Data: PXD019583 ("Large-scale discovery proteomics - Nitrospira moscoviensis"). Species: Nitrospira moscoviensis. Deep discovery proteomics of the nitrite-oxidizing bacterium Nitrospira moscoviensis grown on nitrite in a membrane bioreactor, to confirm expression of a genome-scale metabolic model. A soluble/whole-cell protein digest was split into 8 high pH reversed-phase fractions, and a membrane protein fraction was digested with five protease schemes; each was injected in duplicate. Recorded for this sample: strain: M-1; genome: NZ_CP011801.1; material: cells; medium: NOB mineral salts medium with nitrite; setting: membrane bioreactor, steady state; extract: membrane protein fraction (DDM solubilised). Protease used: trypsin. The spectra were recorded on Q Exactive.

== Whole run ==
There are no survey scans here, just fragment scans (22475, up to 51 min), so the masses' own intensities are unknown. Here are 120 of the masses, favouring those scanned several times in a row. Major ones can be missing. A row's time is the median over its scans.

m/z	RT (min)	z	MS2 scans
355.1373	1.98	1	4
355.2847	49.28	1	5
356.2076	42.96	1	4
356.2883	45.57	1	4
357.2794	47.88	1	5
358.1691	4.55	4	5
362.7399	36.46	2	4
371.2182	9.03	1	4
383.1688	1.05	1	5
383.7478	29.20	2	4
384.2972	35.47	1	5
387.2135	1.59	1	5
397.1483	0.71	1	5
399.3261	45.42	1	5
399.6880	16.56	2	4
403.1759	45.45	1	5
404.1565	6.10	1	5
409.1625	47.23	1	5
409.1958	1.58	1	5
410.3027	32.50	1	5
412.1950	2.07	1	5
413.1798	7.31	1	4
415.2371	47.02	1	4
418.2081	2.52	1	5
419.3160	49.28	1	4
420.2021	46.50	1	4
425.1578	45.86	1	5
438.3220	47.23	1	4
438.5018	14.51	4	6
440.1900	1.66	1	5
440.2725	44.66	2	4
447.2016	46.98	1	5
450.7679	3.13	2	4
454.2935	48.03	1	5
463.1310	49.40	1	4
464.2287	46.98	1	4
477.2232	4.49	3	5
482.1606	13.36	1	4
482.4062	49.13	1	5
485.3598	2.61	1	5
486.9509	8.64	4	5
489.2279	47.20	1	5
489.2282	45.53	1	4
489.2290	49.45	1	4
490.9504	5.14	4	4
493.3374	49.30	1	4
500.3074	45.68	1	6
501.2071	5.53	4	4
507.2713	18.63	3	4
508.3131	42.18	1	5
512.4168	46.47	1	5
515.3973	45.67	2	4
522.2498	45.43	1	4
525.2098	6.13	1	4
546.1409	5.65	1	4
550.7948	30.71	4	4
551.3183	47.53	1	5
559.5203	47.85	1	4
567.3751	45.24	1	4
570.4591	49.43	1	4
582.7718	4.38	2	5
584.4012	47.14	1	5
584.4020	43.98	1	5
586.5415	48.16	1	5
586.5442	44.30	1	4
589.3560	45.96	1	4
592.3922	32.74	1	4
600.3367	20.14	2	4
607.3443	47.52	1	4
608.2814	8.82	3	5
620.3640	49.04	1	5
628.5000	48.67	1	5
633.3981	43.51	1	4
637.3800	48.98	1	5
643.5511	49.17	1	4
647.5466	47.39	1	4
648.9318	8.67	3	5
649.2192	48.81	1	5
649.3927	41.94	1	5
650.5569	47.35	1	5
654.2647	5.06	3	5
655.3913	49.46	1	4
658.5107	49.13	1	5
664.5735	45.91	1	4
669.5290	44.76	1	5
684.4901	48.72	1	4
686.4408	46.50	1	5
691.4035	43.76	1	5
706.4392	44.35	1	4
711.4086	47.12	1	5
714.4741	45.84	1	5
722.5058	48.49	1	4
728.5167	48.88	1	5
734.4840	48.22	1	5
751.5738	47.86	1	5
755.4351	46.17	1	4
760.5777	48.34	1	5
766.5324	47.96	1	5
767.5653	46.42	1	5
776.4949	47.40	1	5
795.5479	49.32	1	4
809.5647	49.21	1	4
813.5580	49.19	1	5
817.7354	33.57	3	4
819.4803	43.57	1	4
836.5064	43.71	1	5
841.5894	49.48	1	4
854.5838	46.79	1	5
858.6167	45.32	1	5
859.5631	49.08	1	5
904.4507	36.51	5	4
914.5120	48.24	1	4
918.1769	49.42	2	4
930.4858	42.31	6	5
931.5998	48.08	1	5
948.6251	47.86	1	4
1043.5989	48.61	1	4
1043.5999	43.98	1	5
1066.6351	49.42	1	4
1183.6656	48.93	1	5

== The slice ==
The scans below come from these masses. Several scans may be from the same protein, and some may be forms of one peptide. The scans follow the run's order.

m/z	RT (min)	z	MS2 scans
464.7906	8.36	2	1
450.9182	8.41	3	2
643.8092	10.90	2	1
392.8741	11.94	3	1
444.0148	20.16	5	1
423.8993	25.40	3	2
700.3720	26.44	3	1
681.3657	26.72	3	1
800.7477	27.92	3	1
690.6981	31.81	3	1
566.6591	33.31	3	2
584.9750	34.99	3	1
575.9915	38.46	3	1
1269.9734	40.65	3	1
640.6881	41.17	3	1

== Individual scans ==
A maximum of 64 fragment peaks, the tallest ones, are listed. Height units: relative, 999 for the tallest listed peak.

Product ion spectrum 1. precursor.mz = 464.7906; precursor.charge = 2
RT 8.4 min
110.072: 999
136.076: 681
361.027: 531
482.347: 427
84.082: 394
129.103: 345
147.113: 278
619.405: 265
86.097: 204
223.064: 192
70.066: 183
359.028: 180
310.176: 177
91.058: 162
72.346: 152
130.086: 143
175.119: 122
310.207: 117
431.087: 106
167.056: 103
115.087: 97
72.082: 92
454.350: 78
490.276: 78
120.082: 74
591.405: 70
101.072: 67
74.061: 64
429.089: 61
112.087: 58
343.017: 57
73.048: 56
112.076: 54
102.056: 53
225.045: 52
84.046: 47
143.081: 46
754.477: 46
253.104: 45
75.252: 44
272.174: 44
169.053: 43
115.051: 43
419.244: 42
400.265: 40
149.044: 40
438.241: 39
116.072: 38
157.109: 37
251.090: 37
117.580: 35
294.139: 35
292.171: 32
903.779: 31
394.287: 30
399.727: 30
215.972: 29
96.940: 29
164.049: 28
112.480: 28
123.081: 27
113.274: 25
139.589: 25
Peptide: RVILHYK
Probability: 85%
Explained peaks: immonium V = 72.082, immonium K-NH3 = 84.082, immonium L/I = 86.097, immonium H = 110.072, immonium R-NH3 = 112.087, y1-H2O = 129.103, y1-NH3 = 130.086, immonium Y = 136.076, y1 = 147.113, y2 = 310.176, b5^2 = 310.207, a4 = 454.350, b4 = 482.347, b5 = 619.405

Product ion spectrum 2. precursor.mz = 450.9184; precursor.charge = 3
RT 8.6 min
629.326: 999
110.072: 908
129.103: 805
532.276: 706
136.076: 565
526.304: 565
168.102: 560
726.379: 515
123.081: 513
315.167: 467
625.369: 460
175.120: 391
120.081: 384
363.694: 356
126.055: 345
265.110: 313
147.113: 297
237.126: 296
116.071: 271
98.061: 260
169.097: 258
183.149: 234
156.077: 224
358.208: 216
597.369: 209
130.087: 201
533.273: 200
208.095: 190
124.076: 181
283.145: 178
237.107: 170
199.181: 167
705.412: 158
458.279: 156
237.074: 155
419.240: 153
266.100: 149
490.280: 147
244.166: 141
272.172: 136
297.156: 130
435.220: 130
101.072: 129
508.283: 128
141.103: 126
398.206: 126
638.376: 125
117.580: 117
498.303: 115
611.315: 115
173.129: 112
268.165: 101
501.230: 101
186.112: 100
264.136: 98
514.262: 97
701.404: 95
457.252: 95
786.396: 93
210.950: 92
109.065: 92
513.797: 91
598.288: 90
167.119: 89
Peptide: KTGAPAVPPPSGSGK
Probability: 99%
Explained peaks: y1-H2O = 129.103, y1-NH3 = 130.087, y1 = 147.113, int PAV = 268.165, int GAPA = 297.156, y7^2 = 315.167, b4 = 358.208, y8^2 = 363.694, y5 = 435.220, a6 = 498.303, b6-H2O = 508.283, y6-H2O = 514.262, b6 = 526.304, y6 = 532.276, y7-H2O = 611.315, b7 = 625.369, y7 = 629.326, y8 = 726.379

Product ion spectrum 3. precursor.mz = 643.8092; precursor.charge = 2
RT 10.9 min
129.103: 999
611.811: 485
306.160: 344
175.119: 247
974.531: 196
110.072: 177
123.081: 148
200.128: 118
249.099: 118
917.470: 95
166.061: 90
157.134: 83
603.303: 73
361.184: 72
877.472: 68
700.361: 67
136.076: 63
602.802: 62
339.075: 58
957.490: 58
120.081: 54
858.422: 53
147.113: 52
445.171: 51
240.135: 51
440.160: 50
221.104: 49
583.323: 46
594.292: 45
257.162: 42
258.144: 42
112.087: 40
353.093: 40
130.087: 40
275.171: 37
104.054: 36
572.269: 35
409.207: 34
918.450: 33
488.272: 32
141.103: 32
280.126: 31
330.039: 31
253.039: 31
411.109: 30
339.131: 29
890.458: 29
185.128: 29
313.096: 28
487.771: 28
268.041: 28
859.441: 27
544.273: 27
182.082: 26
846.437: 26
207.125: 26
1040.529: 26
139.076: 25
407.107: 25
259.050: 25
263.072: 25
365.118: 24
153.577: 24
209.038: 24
Peptide: no confident match

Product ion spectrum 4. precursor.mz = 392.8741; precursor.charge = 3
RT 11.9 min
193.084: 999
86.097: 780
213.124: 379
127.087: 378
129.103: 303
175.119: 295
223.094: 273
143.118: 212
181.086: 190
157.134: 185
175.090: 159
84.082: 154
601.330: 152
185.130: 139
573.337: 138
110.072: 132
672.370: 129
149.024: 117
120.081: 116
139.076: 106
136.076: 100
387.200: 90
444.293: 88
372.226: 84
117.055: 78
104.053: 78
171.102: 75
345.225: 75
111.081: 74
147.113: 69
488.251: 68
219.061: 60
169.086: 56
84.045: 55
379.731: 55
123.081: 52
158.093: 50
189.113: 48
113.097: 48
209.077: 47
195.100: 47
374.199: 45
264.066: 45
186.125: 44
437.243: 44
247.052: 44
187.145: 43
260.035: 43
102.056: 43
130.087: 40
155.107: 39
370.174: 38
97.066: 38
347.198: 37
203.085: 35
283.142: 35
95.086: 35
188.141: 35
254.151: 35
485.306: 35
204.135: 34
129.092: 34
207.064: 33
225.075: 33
Peptide: no reliable match

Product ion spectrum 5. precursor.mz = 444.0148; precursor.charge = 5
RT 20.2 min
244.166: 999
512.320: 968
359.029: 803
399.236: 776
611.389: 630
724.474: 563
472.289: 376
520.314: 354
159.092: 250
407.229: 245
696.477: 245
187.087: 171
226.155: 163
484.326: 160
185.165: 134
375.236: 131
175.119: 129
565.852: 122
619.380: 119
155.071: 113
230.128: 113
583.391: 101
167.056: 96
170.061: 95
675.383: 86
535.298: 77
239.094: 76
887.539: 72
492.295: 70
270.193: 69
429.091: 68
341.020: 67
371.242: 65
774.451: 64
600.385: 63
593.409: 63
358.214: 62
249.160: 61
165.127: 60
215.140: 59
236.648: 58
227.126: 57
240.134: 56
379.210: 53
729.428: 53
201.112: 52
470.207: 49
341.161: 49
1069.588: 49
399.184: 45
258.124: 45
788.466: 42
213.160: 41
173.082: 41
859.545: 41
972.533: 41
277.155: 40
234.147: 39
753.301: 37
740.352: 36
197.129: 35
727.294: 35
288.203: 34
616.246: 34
Peptide: AWYDEHAHHPGWEKPSLR
Probability: 90%
Explained peaks: immonium W = 159.092, y1 = 175.119, a2 = 230.128, y4^2 = 236.648, b2 = 258.124, y2-H2O = 270.193, y2 = 288.203, y3-NH3 = 358.214, y3 = 375.236, y4 = 472.289, y9^2 = 535.298, y5 = 600.385, y6 = 729.428, y8 = 972.533, y9 = 1069.588

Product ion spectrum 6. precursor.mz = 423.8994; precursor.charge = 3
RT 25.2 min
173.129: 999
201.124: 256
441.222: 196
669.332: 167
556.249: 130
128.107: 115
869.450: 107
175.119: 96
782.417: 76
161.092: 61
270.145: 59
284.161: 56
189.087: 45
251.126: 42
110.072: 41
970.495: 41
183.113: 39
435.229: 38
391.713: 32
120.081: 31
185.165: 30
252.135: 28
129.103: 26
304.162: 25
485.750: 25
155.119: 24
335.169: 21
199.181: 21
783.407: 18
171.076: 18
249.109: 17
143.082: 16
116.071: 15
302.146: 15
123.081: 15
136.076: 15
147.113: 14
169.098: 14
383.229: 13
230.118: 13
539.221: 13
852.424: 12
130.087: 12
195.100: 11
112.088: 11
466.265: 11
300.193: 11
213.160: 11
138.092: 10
Peptide: SLVTSLLDHER
Probability: 99%
Explained peaks: immonium H = 110.072, immonium R-NH3 = 112.088, int TS-CO = 161.092, int TS-H2O = 171.076, a2 = 173.129, y1 = 175.119, b2-H2O = 183.113, int LV-CO = 185.165, int TS = 189.087, b2 = 201.124, int LV = 213.160, b3 = 300.193, y2 = 304.162, y5^2 = 335.169, b4-H2O = 383.229, y6^2 = 391.713, y7^2 = 435.229, y3 = 441.222, y8^2 = 485.750, y4-NH3 = 539.221, y4 = 556.249, y5 = 669.332, y6 = 782.417, y7-NH3 = 852.424, y7 = 869.450, y8 = 970.495

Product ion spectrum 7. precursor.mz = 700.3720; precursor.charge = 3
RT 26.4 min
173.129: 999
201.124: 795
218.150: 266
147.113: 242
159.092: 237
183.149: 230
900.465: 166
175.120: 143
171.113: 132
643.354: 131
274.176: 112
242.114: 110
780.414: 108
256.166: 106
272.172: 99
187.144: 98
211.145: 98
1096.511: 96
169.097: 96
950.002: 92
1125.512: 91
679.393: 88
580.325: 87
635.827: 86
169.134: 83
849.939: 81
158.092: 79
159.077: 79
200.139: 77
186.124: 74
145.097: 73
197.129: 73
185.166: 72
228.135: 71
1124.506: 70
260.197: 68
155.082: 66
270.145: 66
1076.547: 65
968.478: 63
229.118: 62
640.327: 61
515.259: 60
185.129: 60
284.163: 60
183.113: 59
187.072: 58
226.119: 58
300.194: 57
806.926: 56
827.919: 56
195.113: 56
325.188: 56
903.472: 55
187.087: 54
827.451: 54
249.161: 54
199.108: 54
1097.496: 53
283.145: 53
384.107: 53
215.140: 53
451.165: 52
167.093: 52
Peptide: SLVTSLLDH[+57.0215]ERIETTEAK
Probability: 30%
Explained peaks: y1 = 147.113, a2 = 173.129, b2-H2O = 183.113, y2-H2O = 200.139, b2 = 201.124, y2 = 218.150, int LD = 229.118, b3 = 300.194, y10^2 = 635.827, y14^2 = 849.939, y15^2 = 900.465, y16^2 = 950.002, b17-NH3^2 = 968.478, y9 = 1076.547

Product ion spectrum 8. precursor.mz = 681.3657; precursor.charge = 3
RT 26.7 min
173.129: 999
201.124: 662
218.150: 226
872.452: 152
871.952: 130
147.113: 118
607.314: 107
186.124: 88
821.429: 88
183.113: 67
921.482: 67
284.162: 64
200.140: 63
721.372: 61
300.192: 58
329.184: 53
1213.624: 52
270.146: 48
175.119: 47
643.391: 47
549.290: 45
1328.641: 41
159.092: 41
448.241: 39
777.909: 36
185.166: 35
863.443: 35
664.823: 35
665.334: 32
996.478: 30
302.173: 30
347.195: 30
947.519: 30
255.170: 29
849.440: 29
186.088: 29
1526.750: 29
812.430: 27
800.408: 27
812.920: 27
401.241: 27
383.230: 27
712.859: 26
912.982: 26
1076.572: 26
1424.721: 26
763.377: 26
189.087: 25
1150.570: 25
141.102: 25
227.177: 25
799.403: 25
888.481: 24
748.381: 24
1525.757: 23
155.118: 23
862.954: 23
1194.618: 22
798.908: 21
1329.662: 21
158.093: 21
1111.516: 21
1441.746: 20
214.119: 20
Compared with scan 6, this peptide measures about 772.40 Da heavier. Recurring here: scan 6's b2 and b3. Moved by the same mass, divided by the ion's charge: scan 6's y1 to 947.519 (y8 here), y3 to 1213.624 (y10 here), y4 to 1328.641 (y11 here), y5^2 to 721.372 (y12^2 here), y6^2 to 777.909 (y13^2 here).
Peptide: SLVTSLLDHERIETTEAK
Probability: 99%
Explained peaks: y1 = 147.113, a2 = 173.129, b2-H2O = 183.113, int TS = 189.087, y2-H2O = 200.140, b2 = 201.124, y2 = 218.150, int LL = 227.177, int TSL-H2O = 284.162, b3 = 300.192, int TSL = 302.173, y3-H2O = 329.184, y3 = 347.195, b4-H2O = 383.230, b4 = 401.241, y4 = 448.241, y5 = 549.290, y10^2 = 607.314, y11^2 = 664.823, y12-NH3^2 = 712.859, y12^2 = 721.372, y13^2 = 777.909, y14-H2O^2 = 812.430, y14-NH3^2 = 812.920, y14^2 = 821.429, y15-H2O^2 = 862.954, y15-NH3^2 = 863.443, y15^2 = 871.952, y15^2 isotope = 872.452, b16^2 = 912.982, y16^2 = 921.482, y8 = 947.519, y10 = 1213.624, y11 = 1328.641

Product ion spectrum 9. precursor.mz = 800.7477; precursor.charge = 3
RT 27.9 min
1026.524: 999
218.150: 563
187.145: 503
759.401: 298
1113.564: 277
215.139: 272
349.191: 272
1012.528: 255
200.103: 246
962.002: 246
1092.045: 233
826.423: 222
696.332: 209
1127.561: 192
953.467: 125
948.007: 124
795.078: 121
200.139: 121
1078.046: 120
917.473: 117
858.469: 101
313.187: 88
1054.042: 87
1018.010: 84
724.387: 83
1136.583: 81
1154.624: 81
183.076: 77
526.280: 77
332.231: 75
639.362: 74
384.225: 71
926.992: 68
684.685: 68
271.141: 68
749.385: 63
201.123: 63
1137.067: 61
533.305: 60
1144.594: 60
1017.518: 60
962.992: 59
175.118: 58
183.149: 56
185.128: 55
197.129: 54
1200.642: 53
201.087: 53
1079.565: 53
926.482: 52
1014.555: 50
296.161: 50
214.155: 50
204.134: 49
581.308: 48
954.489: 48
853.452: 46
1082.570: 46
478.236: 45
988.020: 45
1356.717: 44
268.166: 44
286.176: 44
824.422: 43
Peptide: AFHAVIVTN[+0.9840]EVGM[+15.9949]GVVPETSLGR
Probability: 40%
Other candidates: AFHAVIVTNEVGM[+15.9949]GVVPETSLGR with an M+1 precursor, probability 25%
A deamidated peptide is hard to tell from a heavier isotope of the unmodified one.
Explained peaks for the first candidate: y1 = 175.118, b5 = 526.280, y5 = 533.305, y11^2 = 581.308, b6 = 639.362, y7 = 759.401, parent-NH3^3 = 795.078, y8 = 858.469, b9 = 954.489, y10 = 1014.555, y21-H2O^2 = 1082.570, b22^2 = 1113.564, y12-CH4SO = 1154.624

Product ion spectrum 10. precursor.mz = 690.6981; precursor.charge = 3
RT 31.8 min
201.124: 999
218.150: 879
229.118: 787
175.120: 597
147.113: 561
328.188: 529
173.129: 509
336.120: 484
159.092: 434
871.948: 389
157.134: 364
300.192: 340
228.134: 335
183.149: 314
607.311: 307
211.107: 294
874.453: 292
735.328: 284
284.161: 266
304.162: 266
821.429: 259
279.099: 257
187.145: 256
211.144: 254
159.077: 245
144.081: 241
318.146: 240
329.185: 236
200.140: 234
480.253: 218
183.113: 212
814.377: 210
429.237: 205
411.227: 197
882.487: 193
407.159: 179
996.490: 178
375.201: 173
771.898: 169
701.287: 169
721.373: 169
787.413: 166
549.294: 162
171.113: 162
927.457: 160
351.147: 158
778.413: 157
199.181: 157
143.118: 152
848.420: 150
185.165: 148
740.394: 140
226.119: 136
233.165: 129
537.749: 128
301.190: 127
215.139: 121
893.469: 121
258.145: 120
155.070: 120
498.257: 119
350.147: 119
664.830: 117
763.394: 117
Relative to scan 8, this peptide measures about 28.00 Da heavier. Recurring here: scan 8's y1, y2, y5, y10^2, y11^2, y12^2, y14^2 and y15^2. Moved by the same mass: that scan's b2 to 229.118, b3 to 328.188, b4 to 429.237.
Peptide: [+27.9949]-SLVTSLLDHERIETTEAK
Probability: 90%
Explained peaks: y1 = 147.113, y2-H2O = 200.140, a2 = 201.124, b2-H2O = 211.107, y2 = 218.150, b2 = 229.118, a3 = 300.192, b3 = 328.188, y3-H2O = 329.185, b4-H2O = 411.227, b4 = 429.237, b5-H2O = 498.257, y5 = 549.294, y10^2 = 607.311, y11^2 = 664.830, y12^2 = 721.373, y14^2 = 821.429, y15^2 = 871.948

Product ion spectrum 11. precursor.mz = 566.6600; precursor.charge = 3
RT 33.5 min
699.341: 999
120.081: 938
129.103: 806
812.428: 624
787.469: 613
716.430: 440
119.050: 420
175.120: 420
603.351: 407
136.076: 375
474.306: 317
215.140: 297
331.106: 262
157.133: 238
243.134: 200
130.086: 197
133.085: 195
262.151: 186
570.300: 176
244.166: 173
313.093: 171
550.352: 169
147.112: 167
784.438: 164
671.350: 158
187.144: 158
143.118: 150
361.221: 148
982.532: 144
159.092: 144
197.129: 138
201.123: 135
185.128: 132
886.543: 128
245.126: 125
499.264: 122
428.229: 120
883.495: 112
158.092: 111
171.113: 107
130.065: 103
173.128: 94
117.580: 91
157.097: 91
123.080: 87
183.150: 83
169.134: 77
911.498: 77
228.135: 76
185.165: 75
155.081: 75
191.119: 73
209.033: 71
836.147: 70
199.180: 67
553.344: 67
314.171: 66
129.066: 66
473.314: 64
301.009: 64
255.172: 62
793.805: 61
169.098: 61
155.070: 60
Peptide: RVGDAAELVAIELVSR
Probability: 99%
Explained peaks: int VG-CO = 129.103, int VA-CO = 143.118, int VG = 157.097, int AI-CO = 157.133, y1-NH3 = 158.092, int VA = 171.113, y1 = 175.120, int AI = 185.128, int EL-CO = 215.140, int EL = 243.134, y2-NH3 = 245.126, y2 = 262.151, int AEL = 314.171, y3 = 361.221, b4 = 428.229, y4 = 474.306, b5 = 499.264, b6 = 570.300, y5 = 603.351, a7 = 671.350, b7 = 699.341, y6 = 716.430, a8 = 784.438, y7 = 787.469, b8 = 812.428, y8 = 886.543, b9 = 911.498, b10 = 982.532

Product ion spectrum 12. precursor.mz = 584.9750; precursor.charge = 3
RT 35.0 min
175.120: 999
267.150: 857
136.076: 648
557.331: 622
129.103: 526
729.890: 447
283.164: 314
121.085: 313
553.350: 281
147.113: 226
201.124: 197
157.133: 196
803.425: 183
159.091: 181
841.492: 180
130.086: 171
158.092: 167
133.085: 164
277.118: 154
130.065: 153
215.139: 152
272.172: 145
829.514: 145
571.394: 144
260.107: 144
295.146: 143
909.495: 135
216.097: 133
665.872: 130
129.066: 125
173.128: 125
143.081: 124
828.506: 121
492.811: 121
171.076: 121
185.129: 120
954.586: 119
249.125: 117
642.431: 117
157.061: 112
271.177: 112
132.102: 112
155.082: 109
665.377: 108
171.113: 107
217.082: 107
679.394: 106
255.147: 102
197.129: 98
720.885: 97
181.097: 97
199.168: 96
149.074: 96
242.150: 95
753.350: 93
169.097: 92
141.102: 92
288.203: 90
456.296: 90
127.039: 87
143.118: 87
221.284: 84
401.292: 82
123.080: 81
Peptide: FFETDERWAGLILR
Probability: 99%
Explained peaks: y1-NH3 = 158.092, immonium W = 159.091, y1 = 175.120, int AGL = 242.150, a2 = 267.150, y2-NH3 = 271.177, y2 = 288.203, b2 = 295.146, y3 = 401.292, y8^2 = 492.811, y9^2 = 557.331, y5 = 571.394, y6 = 642.431, y12-H2O^2 = 720.885, y12^2 = 729.890, y13^2 = 803.425, y7 = 828.506

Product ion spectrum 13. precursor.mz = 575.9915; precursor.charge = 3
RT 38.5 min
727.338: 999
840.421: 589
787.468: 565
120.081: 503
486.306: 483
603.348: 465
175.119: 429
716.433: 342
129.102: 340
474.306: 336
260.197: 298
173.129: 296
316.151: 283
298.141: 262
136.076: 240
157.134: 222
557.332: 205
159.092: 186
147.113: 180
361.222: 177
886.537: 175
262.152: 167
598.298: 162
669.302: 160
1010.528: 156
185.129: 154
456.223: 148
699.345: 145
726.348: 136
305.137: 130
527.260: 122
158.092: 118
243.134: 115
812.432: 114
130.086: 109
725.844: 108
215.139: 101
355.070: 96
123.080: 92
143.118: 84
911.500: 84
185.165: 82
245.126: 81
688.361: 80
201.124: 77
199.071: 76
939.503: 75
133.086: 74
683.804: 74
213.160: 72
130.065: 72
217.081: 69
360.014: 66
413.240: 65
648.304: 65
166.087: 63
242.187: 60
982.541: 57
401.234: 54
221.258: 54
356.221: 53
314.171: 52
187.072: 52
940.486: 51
Compared with scan 11, the neutral mass is about 27.99 Da heavier. Shared peaks include scan 11's y1, y2, y3, y4, y5, y6, y7 and y8. Shifted by that mass: that scan's b4 to 456.223, b5 to 527.260, b6 to 598.298, b7 to 727.338, b8 to 840.421.
Peptide: [+27.9949]-RVGDAAELVAIELVSR
Probability: 80%
Explained peaks: int AI-CO = 157.134, y1-NH3 = 158.092, y1 = 175.119, int AI = 185.129, int LV-CO = 185.165, int DA = 187.072, int LV = 213.160, int EL-CO = 215.139, int EL = 243.134, y2-NH3 = 245.126, y2 = 262.152, int AEL = 314.171, int IEL = 356.221, y3 = 361.222, int AELV = 413.240, b4 = 456.223, y4 = 474.306, b5 = 527.260, b6 = 598.298, y5 = 603.348, a7 = 699.345, y6 = 716.433, b7 = 727.338, y7 = 787.468, a8 = 812.432, b8 = 840.421, y8 = 886.537, a9 = 911.500, b9 = 939.503, a10 = 982.541, b10 = 1010.528

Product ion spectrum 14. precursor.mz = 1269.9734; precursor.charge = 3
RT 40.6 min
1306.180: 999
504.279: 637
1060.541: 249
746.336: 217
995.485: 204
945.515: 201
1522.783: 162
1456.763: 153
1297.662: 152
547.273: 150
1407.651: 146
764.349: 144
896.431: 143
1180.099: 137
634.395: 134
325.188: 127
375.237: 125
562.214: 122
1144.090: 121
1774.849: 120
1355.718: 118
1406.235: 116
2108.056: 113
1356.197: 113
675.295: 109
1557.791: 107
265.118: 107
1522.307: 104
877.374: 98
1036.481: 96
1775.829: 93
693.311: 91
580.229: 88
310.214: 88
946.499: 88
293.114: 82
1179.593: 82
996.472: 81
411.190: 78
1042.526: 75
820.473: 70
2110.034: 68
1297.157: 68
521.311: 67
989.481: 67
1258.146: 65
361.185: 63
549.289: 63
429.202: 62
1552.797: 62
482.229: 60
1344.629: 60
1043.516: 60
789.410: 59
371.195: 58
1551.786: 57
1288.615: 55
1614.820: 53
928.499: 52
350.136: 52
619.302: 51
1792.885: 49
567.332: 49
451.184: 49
Peptide: TYEGELAMTTVPGVAPVLWPFSVWDDRVADELSR with an M+1 precursor
Probability: 99%
Explained peaks: b2 = 265.118, int YE = 293.114, int PVL = 310.214, int PGVA = 325.188, int YEG = 350.136, int GELA = 371.195, y3 = 375.237, int EGEL = 429.202, b4 = 451.184, y4 = 504.279, int PGVAPV = 521.311, b5-H2O = 562.214, b5 = 580.229, y5 = 619.302, b6-H2O = 675.295, b6 = 693.311, b7-H2O = 746.336, b7 = 764.349, y7 = 789.410, b8-H2O = 877.374, y15^2 = 896.431, y8-NH3 = 928.499, y8 = 945.515, y16^2 = 989.481, y9-H2O = 1042.526, y9-NH3 = 1043.516, y9 = 1060.541, y19^2 = 1144.090, y20^2 = 1179.593, y20^2 isotope = 1180.099, y23-H2O^2 = 1297.157, y23-NH3^2 = 1297.662, y23^2 = 1306.180, y11-NH3 = 1344.629, y24^2 = 1355.718, y25^2 = 1406.235, y26^2 = 1456.763, y28^2 = 1557.791, y15-NH3 = 1774.849

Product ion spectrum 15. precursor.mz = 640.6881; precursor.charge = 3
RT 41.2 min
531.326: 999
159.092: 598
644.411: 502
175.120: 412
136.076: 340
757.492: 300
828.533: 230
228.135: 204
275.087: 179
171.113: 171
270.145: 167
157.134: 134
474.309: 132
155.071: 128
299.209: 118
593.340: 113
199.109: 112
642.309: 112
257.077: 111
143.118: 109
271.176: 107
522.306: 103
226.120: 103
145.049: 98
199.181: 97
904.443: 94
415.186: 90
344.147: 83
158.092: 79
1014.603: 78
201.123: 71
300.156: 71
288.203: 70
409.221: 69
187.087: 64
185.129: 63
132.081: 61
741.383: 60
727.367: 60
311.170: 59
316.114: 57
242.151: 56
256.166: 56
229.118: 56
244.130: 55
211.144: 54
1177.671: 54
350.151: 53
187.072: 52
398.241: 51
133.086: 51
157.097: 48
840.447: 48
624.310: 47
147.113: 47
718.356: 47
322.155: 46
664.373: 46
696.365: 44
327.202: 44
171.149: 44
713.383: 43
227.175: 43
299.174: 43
Peptide: VAGVADEVYWAILGSVLR with an M+2 precursor
Probability: 99%
Explained peaks: immonium Y = 136.076, a2 = 143.118, int GV = 157.097, int AI-CO = 157.134, y1-NH3 = 158.092, immonium W = 159.092, b2 = 171.113, y1 = 175.120, int AI = 185.129, int AD = 187.072, int IL-CO = 199.181, int EV-CO = 201.123, int GSV-H2O = 226.120, int IL = 227.175, b3 = 228.135, int EV = 229.118, int GSV = 244.130, y2-NH3 = 271.176, y2 = 288.203, int AGVA = 299.174, a4 = 299.209, int ADE = 316.114, int YW-CO = 322.155, b4 = 327.202, int DEV = 344.147, int YW = 350.151, b5 = 398.241, int VADE = 415.186, y4 = 474.309, y5 = 531.326, b7 = 642.309, y6 = 644.411, a8 = 713.383, b8 = 741.383, y7 = 757.492, y8 = 828.533, b9 = 904.443, y9 = 1014.603, y10 = 1177.671

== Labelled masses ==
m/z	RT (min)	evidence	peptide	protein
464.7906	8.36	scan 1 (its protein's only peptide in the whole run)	RVILHYK	6-phosphogluconate dehydrogenase (A0A0K2GJS0) (rests on one peptide)
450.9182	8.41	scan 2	KTGAPAVPPPSGSGK	rplQ
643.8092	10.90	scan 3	unknown	-
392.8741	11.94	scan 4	unknown	-
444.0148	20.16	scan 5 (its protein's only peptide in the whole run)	AWYDEHAHHPGWEKPSLR	Nitrogen regulatory protein P-II (A0A0K2GGY9) (rests on one peptide)
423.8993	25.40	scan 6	SLVTSLLDHER	rplQ
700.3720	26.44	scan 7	SLVTSLLDH[+57.0215]ERIETTEAK (only a guess)	rplQ, if the peptide is right
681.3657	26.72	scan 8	SLVTSLLDHERIETTEAK	rplQ
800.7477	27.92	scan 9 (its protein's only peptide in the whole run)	AFHAVIVTN[+0.9840]EVGM[+15.9949]GVVPETSLGR (only a guess)	cobP, if the peptide is right (rests on one peptide)
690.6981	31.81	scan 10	[+27.9949]-SLVTSLLDHERIETTEAK	rplQ
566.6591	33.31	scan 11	RVGDAAELVAIELVSR	rplQ
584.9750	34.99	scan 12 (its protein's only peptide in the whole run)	FFETDERWAGLILR	DoxX family protein (A0A0K2G6I5) (rests on one peptide)
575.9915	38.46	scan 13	[+27.9949]-RVGDAAELVAIELVSR (uncertain)	rplQ, if the peptide is right
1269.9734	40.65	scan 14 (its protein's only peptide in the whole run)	TYEGELAMTTVPGVAPVLWPFSVWDDRVADELSR with an M+1 precursor	6-phosphogluconate dehydrogenase (A0A0K2GJS0) (rests on one peptide)
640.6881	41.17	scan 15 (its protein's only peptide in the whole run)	VAGVADEVYWAILGSVLR with an M+2 precursor	cobP (rests on one peptide)

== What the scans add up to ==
- Scans 1 and 14: 2 peptides of 6-phosphogluconate dehydrogenase (NITMOv2_4818, A0A0K2GJS0). These scans cover residues 51-84 and 89-95 of its 122 residues.
- Scans 2, 6, 8, 10 and 11: 4 peptides of Large ribosomal subunit protein bL17 (rplQ, A0A0K2GAN0). These scans cover residues 23-40, 103-118 and 126-140 of its 142 residues. Scans 7 and 13 may belong here too.